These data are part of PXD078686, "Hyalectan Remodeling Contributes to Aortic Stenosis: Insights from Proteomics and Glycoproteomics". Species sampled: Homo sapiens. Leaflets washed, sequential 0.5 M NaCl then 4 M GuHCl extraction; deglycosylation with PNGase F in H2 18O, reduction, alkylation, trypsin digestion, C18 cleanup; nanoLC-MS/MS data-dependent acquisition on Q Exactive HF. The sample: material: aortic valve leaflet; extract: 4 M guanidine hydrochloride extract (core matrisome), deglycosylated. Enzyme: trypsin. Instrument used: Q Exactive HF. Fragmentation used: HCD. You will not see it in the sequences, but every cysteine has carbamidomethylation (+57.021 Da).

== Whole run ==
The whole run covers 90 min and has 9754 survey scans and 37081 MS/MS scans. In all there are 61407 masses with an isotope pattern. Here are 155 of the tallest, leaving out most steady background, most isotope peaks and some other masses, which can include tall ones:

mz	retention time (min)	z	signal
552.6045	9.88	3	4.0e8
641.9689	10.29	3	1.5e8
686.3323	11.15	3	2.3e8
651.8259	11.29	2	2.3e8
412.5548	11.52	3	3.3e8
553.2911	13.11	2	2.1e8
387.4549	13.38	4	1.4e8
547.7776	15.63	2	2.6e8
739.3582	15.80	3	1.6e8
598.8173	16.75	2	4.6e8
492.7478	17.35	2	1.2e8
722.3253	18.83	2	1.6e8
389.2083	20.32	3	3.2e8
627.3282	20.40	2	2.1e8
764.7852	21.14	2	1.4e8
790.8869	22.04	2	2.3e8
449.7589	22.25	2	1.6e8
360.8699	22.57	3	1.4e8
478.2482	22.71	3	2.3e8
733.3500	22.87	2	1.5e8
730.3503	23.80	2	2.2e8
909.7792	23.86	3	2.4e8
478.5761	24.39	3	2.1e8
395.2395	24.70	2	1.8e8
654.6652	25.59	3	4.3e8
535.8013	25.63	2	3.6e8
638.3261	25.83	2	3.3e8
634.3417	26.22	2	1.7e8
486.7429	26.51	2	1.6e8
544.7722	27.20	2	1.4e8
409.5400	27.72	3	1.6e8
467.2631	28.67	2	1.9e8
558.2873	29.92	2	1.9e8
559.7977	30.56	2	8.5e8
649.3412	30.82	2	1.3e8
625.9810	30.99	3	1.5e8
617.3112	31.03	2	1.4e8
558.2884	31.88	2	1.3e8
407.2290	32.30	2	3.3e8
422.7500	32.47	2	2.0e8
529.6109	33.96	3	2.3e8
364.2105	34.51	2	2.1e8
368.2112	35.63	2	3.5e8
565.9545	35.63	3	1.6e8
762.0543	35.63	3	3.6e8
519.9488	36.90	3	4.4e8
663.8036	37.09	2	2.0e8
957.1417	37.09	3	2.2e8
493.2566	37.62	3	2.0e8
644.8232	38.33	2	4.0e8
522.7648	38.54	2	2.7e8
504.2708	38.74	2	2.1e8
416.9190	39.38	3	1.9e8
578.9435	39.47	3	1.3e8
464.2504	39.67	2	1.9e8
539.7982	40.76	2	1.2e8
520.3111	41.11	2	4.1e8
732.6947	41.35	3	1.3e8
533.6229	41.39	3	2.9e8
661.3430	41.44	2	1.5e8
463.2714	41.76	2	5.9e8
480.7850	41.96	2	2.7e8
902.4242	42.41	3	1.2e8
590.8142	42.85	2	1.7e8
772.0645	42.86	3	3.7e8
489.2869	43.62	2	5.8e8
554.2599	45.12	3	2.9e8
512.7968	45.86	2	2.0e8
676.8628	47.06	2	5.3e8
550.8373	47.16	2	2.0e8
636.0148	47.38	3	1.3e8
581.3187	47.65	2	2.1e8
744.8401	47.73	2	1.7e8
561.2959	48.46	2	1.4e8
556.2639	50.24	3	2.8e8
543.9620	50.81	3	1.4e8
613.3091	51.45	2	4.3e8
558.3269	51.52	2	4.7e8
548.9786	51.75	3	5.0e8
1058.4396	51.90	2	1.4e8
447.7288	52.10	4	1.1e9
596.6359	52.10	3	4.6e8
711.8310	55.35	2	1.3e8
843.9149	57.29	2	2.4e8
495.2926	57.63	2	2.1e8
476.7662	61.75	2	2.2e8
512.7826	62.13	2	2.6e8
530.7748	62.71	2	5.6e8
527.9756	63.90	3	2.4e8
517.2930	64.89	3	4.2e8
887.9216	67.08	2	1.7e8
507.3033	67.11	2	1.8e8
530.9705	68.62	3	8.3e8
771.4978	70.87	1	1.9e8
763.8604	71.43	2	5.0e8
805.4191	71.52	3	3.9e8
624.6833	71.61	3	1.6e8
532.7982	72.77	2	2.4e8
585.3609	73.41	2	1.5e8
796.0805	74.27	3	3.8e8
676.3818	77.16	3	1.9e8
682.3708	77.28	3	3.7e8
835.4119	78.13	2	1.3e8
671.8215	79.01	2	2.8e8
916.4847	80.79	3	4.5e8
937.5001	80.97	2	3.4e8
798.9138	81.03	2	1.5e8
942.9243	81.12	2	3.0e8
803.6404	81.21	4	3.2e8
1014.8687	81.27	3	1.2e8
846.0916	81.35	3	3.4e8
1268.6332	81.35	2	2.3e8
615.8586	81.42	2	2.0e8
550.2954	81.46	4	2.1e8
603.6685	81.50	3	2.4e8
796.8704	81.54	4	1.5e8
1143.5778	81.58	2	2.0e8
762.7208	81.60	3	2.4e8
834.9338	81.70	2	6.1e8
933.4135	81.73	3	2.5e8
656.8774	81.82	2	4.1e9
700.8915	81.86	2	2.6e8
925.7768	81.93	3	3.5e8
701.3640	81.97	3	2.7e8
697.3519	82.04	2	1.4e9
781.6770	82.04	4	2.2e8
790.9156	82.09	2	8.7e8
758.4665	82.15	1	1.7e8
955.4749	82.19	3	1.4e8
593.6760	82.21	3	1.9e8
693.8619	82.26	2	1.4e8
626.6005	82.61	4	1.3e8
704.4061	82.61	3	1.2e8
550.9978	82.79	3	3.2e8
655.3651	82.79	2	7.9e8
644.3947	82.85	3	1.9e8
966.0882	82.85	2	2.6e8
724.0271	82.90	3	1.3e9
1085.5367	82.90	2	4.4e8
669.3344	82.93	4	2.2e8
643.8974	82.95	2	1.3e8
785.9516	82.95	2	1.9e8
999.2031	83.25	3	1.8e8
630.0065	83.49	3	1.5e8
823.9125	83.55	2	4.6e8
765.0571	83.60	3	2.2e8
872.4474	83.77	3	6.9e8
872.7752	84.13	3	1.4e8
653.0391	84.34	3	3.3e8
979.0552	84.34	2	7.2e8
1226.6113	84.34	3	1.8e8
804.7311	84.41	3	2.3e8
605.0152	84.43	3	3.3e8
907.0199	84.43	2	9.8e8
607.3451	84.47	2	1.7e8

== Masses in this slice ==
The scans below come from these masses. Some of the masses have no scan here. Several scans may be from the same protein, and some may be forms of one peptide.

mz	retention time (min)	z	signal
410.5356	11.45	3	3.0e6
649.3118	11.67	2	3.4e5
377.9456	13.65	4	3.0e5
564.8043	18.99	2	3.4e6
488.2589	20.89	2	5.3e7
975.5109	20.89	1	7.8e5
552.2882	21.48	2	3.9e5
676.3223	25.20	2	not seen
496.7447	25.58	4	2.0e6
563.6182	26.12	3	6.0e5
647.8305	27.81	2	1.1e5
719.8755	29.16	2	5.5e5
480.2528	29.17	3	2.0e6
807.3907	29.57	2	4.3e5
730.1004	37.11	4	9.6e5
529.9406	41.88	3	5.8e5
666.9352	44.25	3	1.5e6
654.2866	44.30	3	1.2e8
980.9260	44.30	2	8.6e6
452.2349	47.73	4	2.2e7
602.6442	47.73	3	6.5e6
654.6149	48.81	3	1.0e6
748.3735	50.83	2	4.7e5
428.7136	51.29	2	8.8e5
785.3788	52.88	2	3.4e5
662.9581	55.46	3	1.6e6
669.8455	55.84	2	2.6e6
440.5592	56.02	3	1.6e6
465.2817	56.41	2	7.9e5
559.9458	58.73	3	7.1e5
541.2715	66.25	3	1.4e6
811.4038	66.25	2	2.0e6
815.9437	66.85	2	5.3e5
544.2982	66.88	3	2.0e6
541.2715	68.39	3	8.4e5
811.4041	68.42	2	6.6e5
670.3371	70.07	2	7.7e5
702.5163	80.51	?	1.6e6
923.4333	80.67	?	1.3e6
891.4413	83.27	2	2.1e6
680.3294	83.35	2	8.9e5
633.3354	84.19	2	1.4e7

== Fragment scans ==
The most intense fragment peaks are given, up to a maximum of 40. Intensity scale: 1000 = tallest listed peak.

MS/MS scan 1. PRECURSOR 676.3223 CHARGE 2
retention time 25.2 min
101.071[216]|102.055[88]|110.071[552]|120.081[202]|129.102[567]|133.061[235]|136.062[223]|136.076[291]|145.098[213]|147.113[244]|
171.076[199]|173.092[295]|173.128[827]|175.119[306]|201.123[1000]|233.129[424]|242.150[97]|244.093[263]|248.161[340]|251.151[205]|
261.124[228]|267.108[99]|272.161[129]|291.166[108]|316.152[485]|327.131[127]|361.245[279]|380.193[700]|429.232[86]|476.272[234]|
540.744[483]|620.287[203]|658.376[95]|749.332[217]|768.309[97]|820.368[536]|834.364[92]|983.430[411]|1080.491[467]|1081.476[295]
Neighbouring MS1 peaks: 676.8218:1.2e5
Rank 1: SLAPYAQ(+0.98)DTQEK, near certain
Source protein: Apolipoprotein A-IV (APOA4, P06727)
Annotation: Q immonium (101.071); E immonium (102.055); y(1)-H2O (129.102); Y immonium (136.076); y(1) (147.113); a(2) (173.128); b(2) (201.123); b(3) (272.161); y(9)^2 (540.744); y(5) (620.287); y(6) (749.332); y(7) (820.368); y(8) (983.430); y(9) (1080.491)

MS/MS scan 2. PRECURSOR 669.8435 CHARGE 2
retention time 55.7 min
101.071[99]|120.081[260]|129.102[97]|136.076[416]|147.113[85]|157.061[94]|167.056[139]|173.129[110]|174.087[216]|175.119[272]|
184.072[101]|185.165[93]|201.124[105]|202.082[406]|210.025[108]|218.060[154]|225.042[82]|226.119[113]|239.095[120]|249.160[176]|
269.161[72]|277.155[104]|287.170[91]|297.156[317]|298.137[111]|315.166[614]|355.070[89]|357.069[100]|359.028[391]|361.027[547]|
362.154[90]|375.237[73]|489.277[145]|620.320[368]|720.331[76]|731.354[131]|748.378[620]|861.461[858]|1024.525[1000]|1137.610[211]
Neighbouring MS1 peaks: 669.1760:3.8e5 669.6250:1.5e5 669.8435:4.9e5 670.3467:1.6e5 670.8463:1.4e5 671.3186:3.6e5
Rank 1: NSLYLQMNSLR, near certain
Source protein: Immunoglobulin heavy variable 3-7 (IGHV3-7, P01780) (or a close relative)
Annotation: Q immonium (101.071); Y immonium (136.076); int(SL-CO) (173.129); a(2) (174.087); y(1) (175.119); b(2)-H2O (184.072); int(SL) (201.124); b(2) (202.082); int(LY-CO) (249.160); int(LY) (277.155); a(3) (287.170); b(3)-H2O (297.156); b(3)-NH3 (298.137); b(3) (315.166); y(3) (375.237); y(4) (489.277); y(5) (620.320); y(6)-NH3 (731.354); y(6) (748.378); y(7) (861.461); y(8) (1024.525); y(9) (1137.610)

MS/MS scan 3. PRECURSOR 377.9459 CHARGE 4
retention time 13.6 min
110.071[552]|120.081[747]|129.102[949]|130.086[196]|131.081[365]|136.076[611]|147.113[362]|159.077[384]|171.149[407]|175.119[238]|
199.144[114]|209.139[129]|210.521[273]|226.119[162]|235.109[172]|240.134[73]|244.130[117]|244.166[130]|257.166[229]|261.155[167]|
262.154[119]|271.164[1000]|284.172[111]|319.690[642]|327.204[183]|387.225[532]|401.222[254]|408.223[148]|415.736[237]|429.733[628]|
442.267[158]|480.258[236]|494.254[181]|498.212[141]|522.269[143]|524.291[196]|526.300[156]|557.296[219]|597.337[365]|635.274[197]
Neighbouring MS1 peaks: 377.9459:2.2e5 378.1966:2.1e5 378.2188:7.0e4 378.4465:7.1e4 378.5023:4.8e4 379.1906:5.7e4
Rank 1: RRVEPYGENFNK, near certain
Source protein: Apolipoprotein A-IV (APOA4, P06727)
Annotation: F immonium (120.081); y(1)-H2O (129.102); y(1)-NH3 (130.086); y(2)^2 (131.081); Y immonium (136.076); y(1) (147.113); y(2)-NH3 (244.130); y(2) (261.155); b(4)^2 (271.164); b(5)^2 (319.690); b(6)^2 (401.222); y(3) (408.223); b(7)^2 (429.733); b(8)^2 (494.254); y(4) (522.269); b(4)-NH3 (524.291)

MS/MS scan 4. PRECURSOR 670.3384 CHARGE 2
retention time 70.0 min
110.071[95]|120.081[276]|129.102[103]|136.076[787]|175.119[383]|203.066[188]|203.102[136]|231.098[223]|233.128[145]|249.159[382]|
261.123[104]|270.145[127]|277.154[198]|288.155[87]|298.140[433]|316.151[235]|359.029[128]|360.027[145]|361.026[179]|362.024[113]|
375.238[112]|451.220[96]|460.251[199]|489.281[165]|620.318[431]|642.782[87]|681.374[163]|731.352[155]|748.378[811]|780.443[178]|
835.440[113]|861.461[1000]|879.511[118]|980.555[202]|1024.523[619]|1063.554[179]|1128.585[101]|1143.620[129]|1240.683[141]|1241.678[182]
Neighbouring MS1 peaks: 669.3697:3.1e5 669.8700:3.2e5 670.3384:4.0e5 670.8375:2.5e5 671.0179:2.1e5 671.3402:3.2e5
Relative to scan 2, this peptide measures about 0.99 Da heavier. Recurring here: scan 2's y(1), y(3), y(4), y(5), y(6), y(7) and y(8). Moved by the same mass: that scan's b(2) to 203.066, b(3) to 316.151.
Rank 1: N(+0.98)SLYLQMNSLR, near certain
Source protein: Immunoglobulin heavy variable 3-7 (IGHV3-7, P01780) (or a close relative)
Annotation: Y immonium (136.076); y(1) (175.119); b(2) (203.066); int(LY-CO) (249.159); int(LY) (277.154); a(3) (288.155); b(3)-H2O (298.140); b(3) (316.151); y(3) (375.238); y(4) (489.281); y(5) (620.318); y(6)-NH3 (731.352); y(6) (748.378); y(7) (861.461); y(8) (1024.523)

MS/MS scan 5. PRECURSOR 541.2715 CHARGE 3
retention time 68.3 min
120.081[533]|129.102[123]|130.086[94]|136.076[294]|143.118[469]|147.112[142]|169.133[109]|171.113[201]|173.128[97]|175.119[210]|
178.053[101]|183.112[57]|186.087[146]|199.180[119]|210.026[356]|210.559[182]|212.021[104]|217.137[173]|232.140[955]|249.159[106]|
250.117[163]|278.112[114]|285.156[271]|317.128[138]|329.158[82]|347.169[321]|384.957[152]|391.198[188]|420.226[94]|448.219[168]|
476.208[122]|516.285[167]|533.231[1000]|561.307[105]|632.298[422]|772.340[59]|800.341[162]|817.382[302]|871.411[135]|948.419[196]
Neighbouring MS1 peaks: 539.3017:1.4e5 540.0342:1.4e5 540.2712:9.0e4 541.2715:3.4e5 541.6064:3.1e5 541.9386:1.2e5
Rank 1: GLNYIIMGQVGEDGR, near certain
Source protein: Procollagen C-endopeptidase enhancer 2 (PCOLCE2, Q9UKZ9)
Annotation: Y immonium (136.076); a(2) (143.118); b(2) (171.113); y(1) (175.119); int(GQ) (186.087); y(2) (232.140); int(NY-CO) (250.117); int(NY) (278.112); b(3) (285.156); int(MGQ) (317.128); y(3)-H2O (329.158); y(3) (347.169); int(LNY) (391.198); a(4) (420.226); b(4) (448.219); y(4) (476.208); y(5) (533.231); b(5) (561.307); y(6) (632.298); y(8) (817.382); y(9) (948.419)

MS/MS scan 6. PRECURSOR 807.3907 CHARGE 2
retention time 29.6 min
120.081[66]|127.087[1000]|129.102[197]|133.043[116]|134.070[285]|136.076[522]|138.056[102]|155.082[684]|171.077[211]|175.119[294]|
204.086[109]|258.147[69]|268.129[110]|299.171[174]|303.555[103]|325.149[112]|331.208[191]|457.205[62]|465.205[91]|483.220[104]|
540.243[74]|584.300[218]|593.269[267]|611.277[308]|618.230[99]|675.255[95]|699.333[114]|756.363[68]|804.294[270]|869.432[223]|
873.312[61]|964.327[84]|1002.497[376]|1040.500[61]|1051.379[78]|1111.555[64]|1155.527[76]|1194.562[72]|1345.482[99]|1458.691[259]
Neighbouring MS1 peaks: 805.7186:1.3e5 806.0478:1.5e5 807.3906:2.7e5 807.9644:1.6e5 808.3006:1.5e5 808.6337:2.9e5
Rank 1: no confident match

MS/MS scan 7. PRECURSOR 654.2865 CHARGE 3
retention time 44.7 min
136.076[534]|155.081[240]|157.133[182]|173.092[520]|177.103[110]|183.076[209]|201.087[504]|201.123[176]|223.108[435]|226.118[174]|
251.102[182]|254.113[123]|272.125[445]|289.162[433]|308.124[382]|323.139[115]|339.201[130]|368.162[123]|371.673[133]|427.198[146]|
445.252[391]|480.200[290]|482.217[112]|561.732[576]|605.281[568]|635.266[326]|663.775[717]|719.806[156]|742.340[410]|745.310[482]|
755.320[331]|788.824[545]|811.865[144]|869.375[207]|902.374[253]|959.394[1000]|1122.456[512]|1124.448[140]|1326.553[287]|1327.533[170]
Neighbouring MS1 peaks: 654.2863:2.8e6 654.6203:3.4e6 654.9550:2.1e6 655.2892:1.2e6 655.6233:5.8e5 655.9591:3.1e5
Rank 1: EAALSYGFYGCHCGVGGR, near certain
Source protein: Phospholipase A2, membrane associated (PLA2G2A, P14555)
Annotation: Y immonium (136.076); a(2) (173.092); b(2)-H2O (183.076); b(2) (201.087); int(LS) (201.123); int(SY-CO) (223.108); int(SY) (251.102); b(3)-H2O (254.113); b(3) (272.125); y(3) (289.162); int(SYG) (308.124); int(YGF) (368.162); y(7)^2 (371.673); y(5) (445.252); y(9)^2 (480.200); y(10)^2 (561.732); y(6) (605.281); y(11)^2 (635.266); y(12)^2 (663.775); y(7) (742.340); y(13)^2 (745.310); y(14)^2 (788.824); y(8) (902.374); y(9) (959.394); y(10) (1122.456); y(12) (1326.553)

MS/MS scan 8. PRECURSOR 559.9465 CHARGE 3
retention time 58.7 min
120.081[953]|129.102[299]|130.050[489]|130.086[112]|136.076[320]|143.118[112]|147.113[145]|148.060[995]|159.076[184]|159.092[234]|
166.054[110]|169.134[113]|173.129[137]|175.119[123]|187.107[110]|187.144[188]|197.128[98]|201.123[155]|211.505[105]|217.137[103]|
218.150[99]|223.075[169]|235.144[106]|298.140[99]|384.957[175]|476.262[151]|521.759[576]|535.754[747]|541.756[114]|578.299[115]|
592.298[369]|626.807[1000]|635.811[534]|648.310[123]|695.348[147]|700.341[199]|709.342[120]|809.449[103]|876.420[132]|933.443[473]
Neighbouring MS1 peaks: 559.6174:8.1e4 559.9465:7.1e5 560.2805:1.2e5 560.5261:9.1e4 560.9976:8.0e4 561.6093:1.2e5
Rank 1: LGPHAGDVEGHLSFLE, near certain
Source protein: Apolipoprotein A-IV (APOA4, P06727)
Annotation: F immonium (120.081); y(1)-H2O (130.050); a(2) (143.118); y(1) (148.060); int(LS-CO) (173.129); int(LS) (201.123); b(5) (476.262); b(11)^2 (535.754); b(12)^2 (592.298); b(13)-H2O^2 (626.807); b(13)^2 (635.811); b(7) (648.310); b(14)-H2O^2 (700.341); b(14)^2 (709.342); b(9) (876.420); b(10) (933.443)

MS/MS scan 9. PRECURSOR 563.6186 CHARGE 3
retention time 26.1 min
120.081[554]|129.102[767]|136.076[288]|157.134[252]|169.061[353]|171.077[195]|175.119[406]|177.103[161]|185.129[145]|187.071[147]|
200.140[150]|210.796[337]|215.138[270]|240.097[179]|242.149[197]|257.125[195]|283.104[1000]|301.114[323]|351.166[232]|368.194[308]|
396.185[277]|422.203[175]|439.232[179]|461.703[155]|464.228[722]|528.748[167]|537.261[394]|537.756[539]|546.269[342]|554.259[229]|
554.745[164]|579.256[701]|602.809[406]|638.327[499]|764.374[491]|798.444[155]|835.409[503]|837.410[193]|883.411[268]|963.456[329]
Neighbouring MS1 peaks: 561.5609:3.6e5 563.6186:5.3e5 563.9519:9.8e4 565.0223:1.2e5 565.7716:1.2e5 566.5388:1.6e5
Rank 1: EGNLAIQQAGKN(+0.98)MSAR, near certain
Source protein: Procollagen C-endopeptidase enhancer 2 (PCOLCE2, Q9UKZ9)
Annotation: int(LA-CO) (157.134); b(2)-H2O (169.061); y(1) (175.119); int(LA) (185.129); b(2) (187.071); int(IQ) (242.149); int(QQ) (257.125); b(3)-H2O (283.104); b(3) (301.114); b(4)-H2O (396.185); y(4) (464.228); y(10)-H2O^2 (537.261); y(10)-NH3^2 (537.756); y(10)^2 (546.269); y(5) (579.256); y(11)^2 (602.809); y(12)^2 (638.327); y(7) (764.374); y(8) (835.409); b(8)-NH3 (837.410)

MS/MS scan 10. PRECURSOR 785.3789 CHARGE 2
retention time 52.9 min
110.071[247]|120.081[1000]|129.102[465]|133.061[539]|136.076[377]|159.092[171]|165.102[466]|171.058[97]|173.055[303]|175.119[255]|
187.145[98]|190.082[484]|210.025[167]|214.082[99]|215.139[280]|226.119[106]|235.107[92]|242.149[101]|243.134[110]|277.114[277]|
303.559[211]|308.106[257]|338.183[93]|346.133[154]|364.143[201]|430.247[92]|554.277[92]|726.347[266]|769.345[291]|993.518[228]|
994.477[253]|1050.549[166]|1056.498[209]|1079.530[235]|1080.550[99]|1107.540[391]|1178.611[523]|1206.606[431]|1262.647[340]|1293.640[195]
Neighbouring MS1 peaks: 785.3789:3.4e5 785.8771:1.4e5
Rank 1: FCGTFRPGALVSSGN, near certain
Source protein: Procollagen C-endopeptidase enhancer 2 (PCOLCE2, Q9UKZ9)
Annotation: F immonium (120.081); y(1) (133.061); y(2)-NH3 (173.055); y(2) (190.082); int(PGA) (226.119); int(GAL) (242.149); y(3) (277.114); b(2) (308.106); y(4)-H2O (346.133); y(4) (364.143); b(10)^2 (554.277); b(6) (769.345); b(10) (1107.540); a(11) (1178.611); b(11) (1206.606); y(13) (1262.647); b(12) (1293.640)

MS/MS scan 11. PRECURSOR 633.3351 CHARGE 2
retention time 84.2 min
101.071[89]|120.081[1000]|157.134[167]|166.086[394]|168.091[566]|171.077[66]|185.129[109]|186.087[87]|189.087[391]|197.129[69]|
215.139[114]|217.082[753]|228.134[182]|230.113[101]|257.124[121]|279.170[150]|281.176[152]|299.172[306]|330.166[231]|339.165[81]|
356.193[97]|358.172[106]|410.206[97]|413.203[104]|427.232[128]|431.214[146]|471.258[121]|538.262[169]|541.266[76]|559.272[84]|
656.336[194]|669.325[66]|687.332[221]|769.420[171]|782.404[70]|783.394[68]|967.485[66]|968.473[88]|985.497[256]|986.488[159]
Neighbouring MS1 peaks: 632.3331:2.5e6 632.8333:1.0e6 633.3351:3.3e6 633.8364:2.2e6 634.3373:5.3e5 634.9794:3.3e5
Rank 1: unknown

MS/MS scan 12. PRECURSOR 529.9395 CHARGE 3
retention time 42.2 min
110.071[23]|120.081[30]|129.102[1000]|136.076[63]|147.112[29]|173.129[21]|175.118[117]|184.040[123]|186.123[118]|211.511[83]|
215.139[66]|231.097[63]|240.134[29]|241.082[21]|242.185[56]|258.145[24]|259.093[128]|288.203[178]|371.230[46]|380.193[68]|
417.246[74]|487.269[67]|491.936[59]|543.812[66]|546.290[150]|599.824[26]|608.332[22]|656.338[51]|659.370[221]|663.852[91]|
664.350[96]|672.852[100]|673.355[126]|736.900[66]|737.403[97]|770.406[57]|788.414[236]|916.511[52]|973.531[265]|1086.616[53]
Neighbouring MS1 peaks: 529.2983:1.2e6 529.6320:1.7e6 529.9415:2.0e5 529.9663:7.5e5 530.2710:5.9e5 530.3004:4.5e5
Rank 1: unknown
Some peaks fit a peptide that may have been co-isolated: LKEEIGKELEELR, 3+, precursor 529.30. Ions: y(1) (175.118); b(2) (242.185); y(2) (288.203); b(3) (371.230); y(3) (417.246); y(4) (546.290); y(5) (659.370); y(6) (788.414); y(7) (916.511); y(8) (973.531); y(9) (1086.616)

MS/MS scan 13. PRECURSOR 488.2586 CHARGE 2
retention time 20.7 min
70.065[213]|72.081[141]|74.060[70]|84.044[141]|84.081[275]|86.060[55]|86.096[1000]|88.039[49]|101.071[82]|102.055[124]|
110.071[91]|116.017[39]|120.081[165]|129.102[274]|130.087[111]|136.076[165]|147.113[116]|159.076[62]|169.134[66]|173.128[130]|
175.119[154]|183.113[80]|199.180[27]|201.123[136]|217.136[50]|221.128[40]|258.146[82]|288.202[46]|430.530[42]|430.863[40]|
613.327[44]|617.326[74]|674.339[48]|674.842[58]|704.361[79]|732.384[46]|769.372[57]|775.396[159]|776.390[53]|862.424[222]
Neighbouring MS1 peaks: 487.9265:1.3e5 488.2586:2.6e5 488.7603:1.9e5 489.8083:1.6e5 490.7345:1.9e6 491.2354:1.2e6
Rank 1: ISASAEELR, near certain
Source protein: Apolipoprotein A-IV (APOA4, P06727)
Annotation: E-H2O immonium (84.044); L/I immonium (86.096); E immonium (102.055); int(SA) (159.076); a(2) (173.128); y(1) (175.119); b(2)-H2O (183.113); b(2) (201.123); y(2) (288.202); y(5) (617.326); y(6) (704.361); y(7) (775.396); y(8) (862.424)

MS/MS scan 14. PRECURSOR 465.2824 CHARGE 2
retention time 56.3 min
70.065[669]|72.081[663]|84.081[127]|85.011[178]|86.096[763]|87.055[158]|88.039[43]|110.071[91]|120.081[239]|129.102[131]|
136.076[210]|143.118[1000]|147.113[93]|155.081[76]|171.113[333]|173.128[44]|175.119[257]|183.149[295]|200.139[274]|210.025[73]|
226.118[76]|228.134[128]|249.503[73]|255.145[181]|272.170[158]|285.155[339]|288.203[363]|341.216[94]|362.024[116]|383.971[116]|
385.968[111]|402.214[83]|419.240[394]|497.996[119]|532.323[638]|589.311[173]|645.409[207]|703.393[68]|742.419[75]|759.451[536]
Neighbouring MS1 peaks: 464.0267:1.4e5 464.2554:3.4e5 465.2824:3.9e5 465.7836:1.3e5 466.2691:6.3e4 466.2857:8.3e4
Rank 1: AVNLIFPR, near certain
Source protein: Transmembrane glycoprotein NMB (GPNMB, Q14956)
Annotation: P immonium (70.065); V immonium (72.081); L/I immonium (86.096); N immonium (87.055); F immonium (120.081); a(2) (143.118); b(2) (171.113); y(1) (175.119); int(NL-CO) (200.139); int(NL) (228.134); y(2)-NH3 (255.145); y(2) (272.170); b(3) (285.155); int(NLI) (341.216); y(3)-NH3 (402.214); y(3) (419.240); y(4) (532.323); y(5) (645.409); y(6)-NH3 (742.419); y(6) (759.451)

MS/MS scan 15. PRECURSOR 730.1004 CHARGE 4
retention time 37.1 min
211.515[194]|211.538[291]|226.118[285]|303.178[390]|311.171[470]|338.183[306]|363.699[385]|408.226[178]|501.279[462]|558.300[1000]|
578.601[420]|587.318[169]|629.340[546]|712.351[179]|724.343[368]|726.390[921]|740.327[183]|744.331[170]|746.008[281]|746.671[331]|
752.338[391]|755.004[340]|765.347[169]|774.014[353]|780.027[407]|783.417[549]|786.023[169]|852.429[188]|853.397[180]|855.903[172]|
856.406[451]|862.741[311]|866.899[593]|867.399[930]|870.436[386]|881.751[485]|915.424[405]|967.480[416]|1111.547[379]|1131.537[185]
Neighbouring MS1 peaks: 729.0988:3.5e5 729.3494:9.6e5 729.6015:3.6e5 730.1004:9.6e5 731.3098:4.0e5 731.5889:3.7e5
Rank 1: GLTGP(+15.99)IGP(+15.99)P(+15.99)GP(+15.99)AGAP(+15.99)GDKGESGPSGPAGPTGAR, long shot
Source protein: Collagen alpha-1(I) chain (COL1A1, P02452), if the peptide is right
Annotation: int(GPA) (226.118); y(3) (303.178); b(4)-H2O (311.171); y(8)^2 (363.699); y(5) (501.279); y(6) (558.300); y(7) (629.340); y(8) (726.390); y(9) (783.417); y(10)-H2O (852.429); y(19)^2 (855.903); y(10) (870.436); y(11) (967.480); y(13) (1111.547)

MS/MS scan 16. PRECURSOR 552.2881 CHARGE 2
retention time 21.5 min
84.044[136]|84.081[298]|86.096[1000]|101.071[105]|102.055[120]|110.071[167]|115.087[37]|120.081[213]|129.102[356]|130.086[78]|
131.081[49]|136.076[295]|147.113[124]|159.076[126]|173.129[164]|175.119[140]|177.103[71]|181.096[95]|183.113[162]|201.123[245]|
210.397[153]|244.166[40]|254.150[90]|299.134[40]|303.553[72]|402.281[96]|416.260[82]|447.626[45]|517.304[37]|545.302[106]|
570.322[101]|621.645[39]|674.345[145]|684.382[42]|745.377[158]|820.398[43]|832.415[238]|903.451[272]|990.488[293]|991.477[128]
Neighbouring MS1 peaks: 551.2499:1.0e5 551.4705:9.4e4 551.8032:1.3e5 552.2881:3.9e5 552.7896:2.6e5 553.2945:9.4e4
Against scan 13, the neutral mass is about 128.06 Da heavier. Shared peaks include that scan's b(2). Moved by the same mass: scan 13's y(2) to 416.260 (y(3) here), y(5) to 745.377 (y(6) here), y(6) to 832.415 (y(7) here), y(7) to 903.451 (y(8) here), y(8) to 990.488 (y(9) here).
Rank 1: ISASAEELRQ, near certain
Source protein: Apolipoprotein A-IV (APOA4, P06727)
Annotation: E-H2O immonium (84.044); L/I immonium (86.096); Q immonium (101.071); E immonium (102.055); int(SA-CO) (131.081); int(SA) (159.076); a(2) (173.129); b(2)-H2O (183.113); b(2) (201.123); a(3) (244.166); b(3)-H2O (254.150); y(3) (416.260); y(4) (545.302); y(5) (674.345); y(6) (745.377); y(7) (832.415); y(8) (903.451); y(9) (990.488)

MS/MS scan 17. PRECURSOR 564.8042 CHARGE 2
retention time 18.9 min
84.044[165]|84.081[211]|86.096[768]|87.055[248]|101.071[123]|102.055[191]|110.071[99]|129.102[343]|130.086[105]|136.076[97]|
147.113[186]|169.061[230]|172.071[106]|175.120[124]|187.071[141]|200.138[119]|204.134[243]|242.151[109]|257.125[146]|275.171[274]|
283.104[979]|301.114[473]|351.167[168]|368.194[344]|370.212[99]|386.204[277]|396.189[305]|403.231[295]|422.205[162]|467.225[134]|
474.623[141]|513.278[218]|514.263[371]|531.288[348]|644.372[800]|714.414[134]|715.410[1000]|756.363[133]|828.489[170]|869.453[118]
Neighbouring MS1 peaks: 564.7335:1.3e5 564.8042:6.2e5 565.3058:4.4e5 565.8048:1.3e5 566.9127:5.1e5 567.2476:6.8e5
Against scan 9, the neutral mass is about 560.24 Da lighter. Recurring here: scan 9's b(2) and b(3). Moved by the same mass: scan 9's y(7) to 204.134 (y(2) here), y(8) to 275.171 (y(3) here).
Rank 1: EGNLAIQQAGK, near certain
Source protein: Procollagen C-endopeptidase enhancer 2 (PCOLCE2, Q9UKZ9)
Annotation: E-H2O immonium (84.044); K-NH3 immonium (84.081); L/I immonium (86.096); N immonium (87.055); Q immonium (101.071); a(1) (102.055); y(1)-H2O (129.102); y(1)-NH3 (130.086); y(1) (147.113); b(2)-H2O (169.061); int(GN) (172.071); b(2) (187.071); y(2) (204.134); int(IQ) (242.151); int(QQ) (257.125); y(3) (275.171); b(3)-H2O (283.104); b(3) (301.114); y(4)-NH3 (386.204); b(4)-H2O (396.189); y(4) (403.231); b(5)-H2O (467.225); y(5)-NH3 (514.263); y(5) (531.288); y(6) (644.372); y(7) (715.410); y(8) (828.489)

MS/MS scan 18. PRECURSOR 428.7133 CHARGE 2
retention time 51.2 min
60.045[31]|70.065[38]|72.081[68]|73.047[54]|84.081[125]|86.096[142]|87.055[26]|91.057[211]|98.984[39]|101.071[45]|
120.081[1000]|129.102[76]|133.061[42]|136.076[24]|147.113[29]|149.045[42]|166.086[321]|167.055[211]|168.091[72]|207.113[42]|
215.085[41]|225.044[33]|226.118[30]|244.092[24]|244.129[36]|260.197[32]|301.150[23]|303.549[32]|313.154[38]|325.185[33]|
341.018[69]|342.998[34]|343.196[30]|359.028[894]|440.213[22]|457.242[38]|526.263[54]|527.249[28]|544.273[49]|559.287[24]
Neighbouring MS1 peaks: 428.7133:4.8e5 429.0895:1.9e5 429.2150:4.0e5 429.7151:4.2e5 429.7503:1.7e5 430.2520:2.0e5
Rank 1: DKVNSFF, near certain
Source protein: Apolipoprotein A-IV (APOA4, P06727)
Annotation: S immonium (60.045); V immonium (72.081); K-NH3 immonium (84.081); N immonium (87.055); F immonium (120.081); y(1) (166.086); b(2)-H2O (226.118); b(2) (244.129); int(VNS) (301.150); y(2) (313.154); b(3)-H2O (325.185); b(3) (343.196); b(4)-NH3 (440.213); b(4) (457.242); b(5)-H2O (526.263); b(5)-NH3 (527.249); b(5) (544.273)

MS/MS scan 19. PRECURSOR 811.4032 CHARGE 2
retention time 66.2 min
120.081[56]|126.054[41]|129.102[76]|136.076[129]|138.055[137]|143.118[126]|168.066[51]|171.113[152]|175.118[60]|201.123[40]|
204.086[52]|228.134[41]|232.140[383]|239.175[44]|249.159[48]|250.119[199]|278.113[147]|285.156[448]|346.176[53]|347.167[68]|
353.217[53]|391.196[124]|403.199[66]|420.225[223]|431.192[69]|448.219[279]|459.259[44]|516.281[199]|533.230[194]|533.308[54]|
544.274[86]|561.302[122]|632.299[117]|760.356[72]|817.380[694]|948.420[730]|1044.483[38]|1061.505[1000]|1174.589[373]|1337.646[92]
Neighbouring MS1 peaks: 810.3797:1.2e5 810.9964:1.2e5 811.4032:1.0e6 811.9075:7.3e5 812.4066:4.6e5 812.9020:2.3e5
The same neutral mass as scan 5, in a different charge state, but 2 min earlier. Recurring here: that scan's b(5), y(1), y(2), y(3), y(5), y(6), y(8) and y(9).
Rank 1: GLNYIIMGQVGEDGR, near certain
Source protein: Procollagen C-endopeptidase enhancer 2 (PCOLCE2, Q9UKZ9)
Annotation: Y immonium (136.076); a(2) (143.118); b(2) (171.113); y(1) (175.118); int(LN) (228.134); y(2) (232.140); int(NY-CO) (250.119); int(NY) (278.113); b(3) (285.156); y(3) (347.167); int(LNY) (391.196); a(4) (420.225); b(4)-NH3 (431.192); b(4) (448.219); y(5) (533.230); a(5) (533.308); b(5)-NH3 (544.274); b(5) (561.302); y(6) (632.299); y(7) (760.356); y(8) (817.380); y(9) (948.420); y(10)-NH3 (1044.483); y(10) (1061.505); y(11) (1174.589); y(12) (1337.646)

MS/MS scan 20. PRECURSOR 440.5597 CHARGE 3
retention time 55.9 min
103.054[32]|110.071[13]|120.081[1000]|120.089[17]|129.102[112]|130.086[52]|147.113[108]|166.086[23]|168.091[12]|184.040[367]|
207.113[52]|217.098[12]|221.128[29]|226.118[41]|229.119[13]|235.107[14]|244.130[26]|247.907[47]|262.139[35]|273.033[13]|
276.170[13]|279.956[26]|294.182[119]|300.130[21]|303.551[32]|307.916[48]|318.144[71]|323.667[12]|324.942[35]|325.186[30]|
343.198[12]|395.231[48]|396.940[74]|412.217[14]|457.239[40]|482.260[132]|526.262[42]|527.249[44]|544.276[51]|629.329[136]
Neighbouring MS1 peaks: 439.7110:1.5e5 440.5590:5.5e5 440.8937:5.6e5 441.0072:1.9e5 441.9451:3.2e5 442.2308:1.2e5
Compared with scan 18, this peptide measures about 463.25 Da heavier. The peaks in common include scan 18's b(2), b(3), b(4) and b(5). Shifted by that mass: scan 18's y(1) to 629.329 (y(5) here).
Rank 1: DKVNSFFSTFK, near certain
Source protein: Apolipoprotein A-IV (APOA4, P06727)
Annotation: F immonium (120.081); y(1)-H2O (129.102); y(1)-NH3 (130.086); y(1) (147.113); int(SF-CO) (207.113); int(SF-H2O) (217.098); b(2)-H2O (226.118); int(SF) (235.107); b(2) (244.130); y(2)-H2O (276.170); y(2) (294.182); b(3)-H2O (325.186); b(3) (343.198); y(3) (395.231); b(4) (457.239); y(4) (482.260); b(5)-H2O (526.262); b(5)-NH3 (527.249); b(5) (544.276); y(5) (629.329)

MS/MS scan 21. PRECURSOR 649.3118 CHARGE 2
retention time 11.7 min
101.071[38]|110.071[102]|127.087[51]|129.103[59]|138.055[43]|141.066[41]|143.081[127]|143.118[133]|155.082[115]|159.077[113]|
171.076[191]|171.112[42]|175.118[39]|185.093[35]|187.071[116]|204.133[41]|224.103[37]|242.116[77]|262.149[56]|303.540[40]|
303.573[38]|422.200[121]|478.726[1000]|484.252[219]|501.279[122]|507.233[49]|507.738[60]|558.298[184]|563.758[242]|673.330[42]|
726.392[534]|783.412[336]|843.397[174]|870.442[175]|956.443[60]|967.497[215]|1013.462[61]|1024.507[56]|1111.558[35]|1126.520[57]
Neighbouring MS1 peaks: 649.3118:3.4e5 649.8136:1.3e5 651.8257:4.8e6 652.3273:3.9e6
Rank 1: GESGPSGPAGPTGAR, near certain
Source protein: Collagen alpha-1(I) chain (COL1A1, P02452)
Annotation: int(GP-CO) (127.087); int(GP) (155.082); a(2) (159.077); y(1) (175.118); int(PS) (185.093); b(2) (187.071); int(SGP-H2O) (224.103); int(SGP) (242.116); y(11)^2 (484.252); y(5) (501.279); y(6) (558.298); y(8) (726.392); y(9) (783.412); y(10) (870.442); y(11) (967.497); y(12) (1024.507); y(13) (1111.558)

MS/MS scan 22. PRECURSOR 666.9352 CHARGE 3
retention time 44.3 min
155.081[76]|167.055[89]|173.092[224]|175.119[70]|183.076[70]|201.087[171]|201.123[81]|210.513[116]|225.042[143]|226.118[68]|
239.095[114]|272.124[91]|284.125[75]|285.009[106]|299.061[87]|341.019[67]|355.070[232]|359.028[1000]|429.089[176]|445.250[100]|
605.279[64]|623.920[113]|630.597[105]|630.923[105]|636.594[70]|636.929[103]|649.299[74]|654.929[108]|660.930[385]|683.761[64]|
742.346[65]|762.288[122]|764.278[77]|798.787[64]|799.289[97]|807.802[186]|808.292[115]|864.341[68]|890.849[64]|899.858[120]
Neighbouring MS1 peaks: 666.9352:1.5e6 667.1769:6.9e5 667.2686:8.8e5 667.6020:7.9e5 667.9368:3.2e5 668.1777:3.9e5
Rank 1: unidentified

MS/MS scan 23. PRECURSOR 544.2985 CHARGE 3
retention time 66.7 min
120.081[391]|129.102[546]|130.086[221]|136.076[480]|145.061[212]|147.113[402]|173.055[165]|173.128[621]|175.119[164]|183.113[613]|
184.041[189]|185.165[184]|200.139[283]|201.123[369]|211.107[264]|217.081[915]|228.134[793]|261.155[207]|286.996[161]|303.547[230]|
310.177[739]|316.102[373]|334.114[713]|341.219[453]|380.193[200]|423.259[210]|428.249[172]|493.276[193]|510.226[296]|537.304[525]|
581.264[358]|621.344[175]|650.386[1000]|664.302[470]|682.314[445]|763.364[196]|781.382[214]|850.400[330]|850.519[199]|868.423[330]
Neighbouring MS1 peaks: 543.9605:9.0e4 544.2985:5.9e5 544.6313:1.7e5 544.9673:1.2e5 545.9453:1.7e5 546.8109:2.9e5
Rank 1: DGSLHATVSIINIYK, near certain
Source protein: Procollagen C-endopeptidase enhancer 2 (PCOLCE2, Q9UKZ9)
Annotation: y(1)-H2O (129.102); y(1)-NH3 (130.086); Y immonium (136.076); a(2) (145.061); y(1) (147.113); b(2) (173.055); int(SL-CO) (173.128); int(SL-H2O) (183.113); int(IN-CO) (200.139); int(SL) (201.123); int(IN) (228.134); y(2) (310.177); int(IIN) (341.219); y(3) (423.259); int(SIIN) (428.249); b(5) (510.226); y(4) (537.304); b(6) (581.264); y(11)-NH3^2 (621.344); y(5) (650.386); b(7)-H2O (664.302); b(7) (682.314); b(8)-H2O (763.364); b(8) (781.382); b(9)-H2O (850.400); b(9) (868.423)

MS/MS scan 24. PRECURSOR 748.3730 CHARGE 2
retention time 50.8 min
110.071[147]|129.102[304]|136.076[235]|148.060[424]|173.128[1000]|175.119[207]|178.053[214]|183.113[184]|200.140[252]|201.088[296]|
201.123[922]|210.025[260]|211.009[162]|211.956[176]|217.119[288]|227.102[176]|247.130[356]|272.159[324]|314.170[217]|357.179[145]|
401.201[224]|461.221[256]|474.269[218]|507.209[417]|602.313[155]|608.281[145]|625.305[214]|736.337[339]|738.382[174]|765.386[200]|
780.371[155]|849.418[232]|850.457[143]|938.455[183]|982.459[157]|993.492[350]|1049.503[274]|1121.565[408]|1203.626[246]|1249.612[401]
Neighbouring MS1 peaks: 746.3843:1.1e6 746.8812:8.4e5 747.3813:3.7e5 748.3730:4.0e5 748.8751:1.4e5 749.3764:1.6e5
Rank 1: SLAELGGHLDQQVE, near certain
Source protein: Apolipoprotein A-IV (APOA4, P06727)
Annotation: H immonium (110.071); y(1) (148.060); a(2) (173.128); b(2)-H2O (183.113); int(AE) (201.088); b(2) (201.123); y(2) (247.130); b(3) (272.159); int(LAE) (314.170); y(3)-H2O (357.179); b(4) (401.201); b(12)^2 (625.305); b(8) (765.386); y(9) (982.459); b(10) (993.492); b(11) (1121.565); b(12) (1249.612)

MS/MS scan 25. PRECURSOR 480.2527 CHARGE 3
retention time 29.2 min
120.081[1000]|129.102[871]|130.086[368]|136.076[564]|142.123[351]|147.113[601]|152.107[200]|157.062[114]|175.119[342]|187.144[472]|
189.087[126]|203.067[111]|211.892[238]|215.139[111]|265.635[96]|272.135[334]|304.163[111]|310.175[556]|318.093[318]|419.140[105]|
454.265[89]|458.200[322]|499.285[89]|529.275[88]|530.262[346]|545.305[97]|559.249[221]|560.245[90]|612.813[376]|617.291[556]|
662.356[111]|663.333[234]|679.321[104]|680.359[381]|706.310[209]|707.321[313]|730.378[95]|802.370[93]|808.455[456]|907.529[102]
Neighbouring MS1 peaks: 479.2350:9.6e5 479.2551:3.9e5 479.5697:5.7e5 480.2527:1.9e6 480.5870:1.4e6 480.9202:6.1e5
Rank 1: LTSDDVKEQIYK, near certain
Source protein: Small ribosomal subunit protein uS15 (RPS13, P62277)
Annotation: y(1)-H2O (129.102); y(1)-NH3 (130.086); Y immonium (136.076); y(1) (147.113); a(2) (187.144); b(2) (215.139); y(2) (310.175); int(SDD) (318.093); int(TSDD) (419.140); y(7)^2 (454.265); int(KEQI) (499.285); y(10)^2 (612.813); y(5)-H2O (662.356); y(11)^2 (663.333); y(5) (680.359); y(6) (808.455); y(7) (907.529)

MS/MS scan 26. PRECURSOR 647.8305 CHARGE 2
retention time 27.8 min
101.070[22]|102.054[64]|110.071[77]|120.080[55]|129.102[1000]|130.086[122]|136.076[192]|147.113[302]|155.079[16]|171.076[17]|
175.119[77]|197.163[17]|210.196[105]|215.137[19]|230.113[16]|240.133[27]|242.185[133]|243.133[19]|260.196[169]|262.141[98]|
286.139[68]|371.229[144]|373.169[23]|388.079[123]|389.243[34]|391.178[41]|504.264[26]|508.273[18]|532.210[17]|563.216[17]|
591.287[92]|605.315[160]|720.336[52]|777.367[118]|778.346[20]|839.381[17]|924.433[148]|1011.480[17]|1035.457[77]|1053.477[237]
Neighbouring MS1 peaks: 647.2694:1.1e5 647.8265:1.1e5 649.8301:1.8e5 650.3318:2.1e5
Rank 1: LKEFGN(+0.98)TLEDK, near certain
Source protein: Apolipoprotein C-I (APOC1, P02654)
Annotation: E immonium (102.054); F immonium (120.080); y(1)-H2O (129.102); y(1)-NH3 (130.086); y(1) (147.113); int(TL) (215.137); b(2) (242.185); int(LE) (243.133); y(2) (262.141); b(3) (371.229); y(3)-H2O (373.169); y(3) (391.178); y(4) (504.264); y(10)^2 (591.287); y(5) (605.315); y(6) (720.336); y(7) (777.367); y(8) (924.433); y(9)-H2O (1035.457); y(9) (1053.477)

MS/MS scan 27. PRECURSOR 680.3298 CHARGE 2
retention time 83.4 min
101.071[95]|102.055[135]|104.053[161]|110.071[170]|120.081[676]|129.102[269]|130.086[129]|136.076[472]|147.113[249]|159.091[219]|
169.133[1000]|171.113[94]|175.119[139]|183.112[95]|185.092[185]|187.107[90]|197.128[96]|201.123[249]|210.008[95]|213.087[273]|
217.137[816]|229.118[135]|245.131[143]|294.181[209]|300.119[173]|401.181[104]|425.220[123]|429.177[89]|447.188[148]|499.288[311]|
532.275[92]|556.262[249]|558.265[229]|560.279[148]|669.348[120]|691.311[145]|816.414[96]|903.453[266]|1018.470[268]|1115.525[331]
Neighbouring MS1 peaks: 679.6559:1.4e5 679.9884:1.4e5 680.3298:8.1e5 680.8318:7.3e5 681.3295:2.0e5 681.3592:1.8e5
Rank 1: IMPN(+0.98)SFIMMFK, near certain
Source protein: Procollagen C-endopeptidase enhancer 2 (PCOLCE2, Q9UKZ9)
Annotation: M immonium (104.053); F immonium (120.081); y(1)-H2O (129.102); y(1)-NH3 (130.086); y(1) (147.113); int(PN(+0.98)-CO) (185.092); int(PN(+0.98)) (213.087); a(2) (217.137); b(2) (245.131); y(2) (294.181); int(PN(+0.98)S) (300.119); y(3) (425.220); int(PN(+0.98)SF) (447.188); y(4) (556.262); y(9)^2 (558.265); y(5) (669.348); b(6) (691.311); y(6) (816.414); y(7) (903.453); y(8) (1018.470); y(9) (1115.525)

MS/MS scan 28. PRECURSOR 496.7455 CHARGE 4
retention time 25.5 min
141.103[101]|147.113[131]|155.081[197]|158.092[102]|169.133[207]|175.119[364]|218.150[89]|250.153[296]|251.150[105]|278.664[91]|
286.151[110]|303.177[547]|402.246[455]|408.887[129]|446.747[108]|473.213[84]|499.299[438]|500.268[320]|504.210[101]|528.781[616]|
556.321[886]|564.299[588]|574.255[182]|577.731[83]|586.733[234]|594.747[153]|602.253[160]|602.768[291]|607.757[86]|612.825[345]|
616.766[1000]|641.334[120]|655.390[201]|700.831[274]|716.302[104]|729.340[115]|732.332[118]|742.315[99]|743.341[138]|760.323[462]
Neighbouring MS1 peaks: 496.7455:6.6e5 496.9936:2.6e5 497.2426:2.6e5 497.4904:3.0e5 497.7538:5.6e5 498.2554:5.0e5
Rank 1: unknown

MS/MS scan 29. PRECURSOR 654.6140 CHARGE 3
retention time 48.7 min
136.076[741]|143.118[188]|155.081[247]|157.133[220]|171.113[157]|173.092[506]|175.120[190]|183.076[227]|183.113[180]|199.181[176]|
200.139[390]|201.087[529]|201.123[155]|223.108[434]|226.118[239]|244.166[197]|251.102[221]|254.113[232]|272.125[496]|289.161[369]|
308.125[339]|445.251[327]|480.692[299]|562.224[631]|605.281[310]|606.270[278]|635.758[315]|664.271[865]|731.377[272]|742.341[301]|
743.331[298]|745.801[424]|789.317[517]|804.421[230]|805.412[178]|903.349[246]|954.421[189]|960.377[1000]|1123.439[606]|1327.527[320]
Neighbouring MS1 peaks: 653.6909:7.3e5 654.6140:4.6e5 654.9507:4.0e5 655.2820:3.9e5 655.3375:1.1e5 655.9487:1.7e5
Rank 1: unassigned

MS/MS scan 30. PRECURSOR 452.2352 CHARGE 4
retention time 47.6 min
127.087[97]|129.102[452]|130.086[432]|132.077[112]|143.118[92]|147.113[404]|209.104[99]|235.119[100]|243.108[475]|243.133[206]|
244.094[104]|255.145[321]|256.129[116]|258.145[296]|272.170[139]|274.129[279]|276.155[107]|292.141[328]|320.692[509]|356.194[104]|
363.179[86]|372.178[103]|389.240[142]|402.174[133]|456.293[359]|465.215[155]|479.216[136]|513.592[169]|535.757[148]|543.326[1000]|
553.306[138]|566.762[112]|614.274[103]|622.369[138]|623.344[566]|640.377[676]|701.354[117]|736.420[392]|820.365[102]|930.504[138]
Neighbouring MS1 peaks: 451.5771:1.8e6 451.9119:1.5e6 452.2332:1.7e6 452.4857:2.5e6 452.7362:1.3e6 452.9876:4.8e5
Rank 1: LGPHAGDVEGHLSFLEK, near certain
Source protein: Apolipoprotein A-IV (APOA4, P06727)
Annotation: y(1)-H2O (129.102); y(1)-NH3 (130.086); a(2) (143.118); y(1) (147.113); int(AGD) (244.094); y(2)-H2O (258.145); y(2) (276.155); int(GPH) (292.141); int(GPHA) (363.179); y(3) (389.240); y(14)^3 (513.592); b(11)^2 (535.757); y(5) (623.344); y(13)^2 (701.354); y(6) (736.420); y(8) (930.504)
Another precursor seems to contribute: NQLEEVPSALPR, 3+, precursor 451.58. Ions: b(2) (243.108); y(2) (272.170); b(3) (356.194); y(4) (456.293); y(5) (543.326); b(5) (614.274); y(6) (640.377)

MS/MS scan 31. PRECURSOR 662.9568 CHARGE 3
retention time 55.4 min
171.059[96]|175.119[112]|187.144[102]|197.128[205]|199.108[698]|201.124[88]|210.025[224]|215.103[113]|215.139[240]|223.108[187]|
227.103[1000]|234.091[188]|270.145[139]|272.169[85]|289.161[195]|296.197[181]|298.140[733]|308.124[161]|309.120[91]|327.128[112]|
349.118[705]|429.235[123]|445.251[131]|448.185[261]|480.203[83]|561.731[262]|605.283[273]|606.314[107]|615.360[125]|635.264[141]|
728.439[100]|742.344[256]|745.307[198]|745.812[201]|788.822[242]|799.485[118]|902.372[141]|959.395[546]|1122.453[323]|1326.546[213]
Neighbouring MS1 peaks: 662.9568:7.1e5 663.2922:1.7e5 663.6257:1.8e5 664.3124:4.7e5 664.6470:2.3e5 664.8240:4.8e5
Relative to scan 7, this peptide measures about 26.01 Da heavier. The peaks in common include scan 7's y(9), y(9)^2, y(10), y(10)^2, y(11)^2, y(12), y(13)^2 and y(14)^2. Shifted by that mass: scan 7's b(2) to 227.103, b(3) to 298.140.
Rank 1: (+26.02)-EAALSYGFYGCHCGVGGR, very likely
Source protein: Phospholipase A2, membrane associated (PLA2G2A, P14555)
Annotation: y(1) (175.119); a(2) (199.108); int(LS) (201.124); b(2) (227.103); a(3) (270.145); y(3) (289.161); b(3) (298.140); int(SYG) (308.124); y(5) (445.251); y(9)^2 (480.203); y(10)^2 (561.731); y(6) (605.283); y(11)^2 (635.264); y(7) (742.344); y(13)^2 (745.307); y(13)^2+i (745.812); y(14)^2 (788.822); y(8) (902.372); y(9) (959.395); y(10) (1122.453); y(12) (1326.546)

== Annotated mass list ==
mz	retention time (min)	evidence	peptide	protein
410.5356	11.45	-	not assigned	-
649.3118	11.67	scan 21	GESGPSGPAGPTGAR	COL1A1
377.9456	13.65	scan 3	RRVEPYGENFNK	APOA4
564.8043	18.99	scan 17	EGNLAIQQAGK	PCOLCE2
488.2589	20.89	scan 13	ISASAEELR	APOA4
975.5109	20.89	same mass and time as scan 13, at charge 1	ISASAEELR	APOA4
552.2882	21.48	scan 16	ISASAEELRQ	APOA4
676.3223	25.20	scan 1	SLAPYAQ(+0.98)DTQEK	APOA4
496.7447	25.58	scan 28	not assigned	-
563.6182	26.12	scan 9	EGNLAIQQAGKN(+0.98)MSAR	PCOLCE2
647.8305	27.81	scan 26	LKEFGN(+0.98)TLEDK	APOC1
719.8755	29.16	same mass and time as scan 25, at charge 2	LTSDDVKEQIYK	RPS13
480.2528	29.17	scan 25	LTSDDVKEQIYK	RPS13
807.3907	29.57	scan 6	not assigned	-
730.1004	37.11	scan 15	GLTGP(+15.99)IGP(+15.99)P(+15.99)GP(+15.99)AGAP(+15.99)GDKGESGPSGPAGPTGAR (only a guess)	COL1A1, if the peptide is right
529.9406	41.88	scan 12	not assigned	-
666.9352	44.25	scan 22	not assigned	-
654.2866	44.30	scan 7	EAALSYGFYGCHCGVGGR	PLA2G2A
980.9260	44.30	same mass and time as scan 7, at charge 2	EAALSYGFYGCHCGVGGR	PLA2G2A
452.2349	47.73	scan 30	LGPHAGDVEGHLSFLEK	APOA4
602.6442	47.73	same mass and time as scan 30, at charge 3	LGPHAGDVEGHLSFLEK	APOA4
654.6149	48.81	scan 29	not assigned	-
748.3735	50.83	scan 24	SLAELGGHLDQQVE	APOA4
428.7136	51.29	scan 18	DKVNSFF	APOA4
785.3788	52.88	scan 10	FCGTFRPGALVSSGN	PCOLCE2
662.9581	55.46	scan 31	(+26.02)-EAALSYGFYGCHCGVGGR	PLA2G2A
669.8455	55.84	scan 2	NSLYLQMNSLR	IGHV3-7 (or a close relative)
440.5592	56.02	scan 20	DKVNSFFSTFK	APOA4
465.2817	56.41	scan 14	AVNLIFPR	GPNMB
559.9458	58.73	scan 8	LGPHAGDVEGHLSFLE	APOA4
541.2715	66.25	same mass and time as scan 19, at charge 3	GLNYIIMGQVGEDGR	PCOLCE2
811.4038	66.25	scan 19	GLNYIIMGQVGEDGR	PCOLCE2
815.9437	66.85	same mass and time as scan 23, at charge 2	DGSLHATVSIINIYK	PCOLCE2
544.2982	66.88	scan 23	DGSLHATVSIINIYK	PCOLCE2
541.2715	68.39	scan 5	GLNYIIMGQVGEDGR	PCOLCE2
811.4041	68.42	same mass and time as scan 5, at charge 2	GLNYIIMGQVGEDGR	PCOLCE2
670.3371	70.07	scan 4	N(+0.98)SLYLQMNSLR	IGHV3-7 (or a close relative)
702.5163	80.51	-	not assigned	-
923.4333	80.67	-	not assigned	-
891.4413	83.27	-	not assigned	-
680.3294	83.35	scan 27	IMPN(+0.98)SFIMMFK	PCOLCE2
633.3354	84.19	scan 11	not assigned	-

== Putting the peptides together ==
- Scans 1, 3, 8, 13, 16, 18, 20, 24 and 30: 9 peptides of Apolipoprotein A-IV (APOA4, P06727). These scans cover residues 222-233, 256-265, 288-301, 305-316, 329-345 and 349-359 of its 396 residues.
- Scans 5, 9, 10, 17, 19, 23 and 27: 6 peptides of Procollagen C-endopeptidase enhancer 2 (PCOLCE2, Q9UKZ9). These scans cover residues 106-120, 329-359, 373-387 and 390-400 of its 415 residues.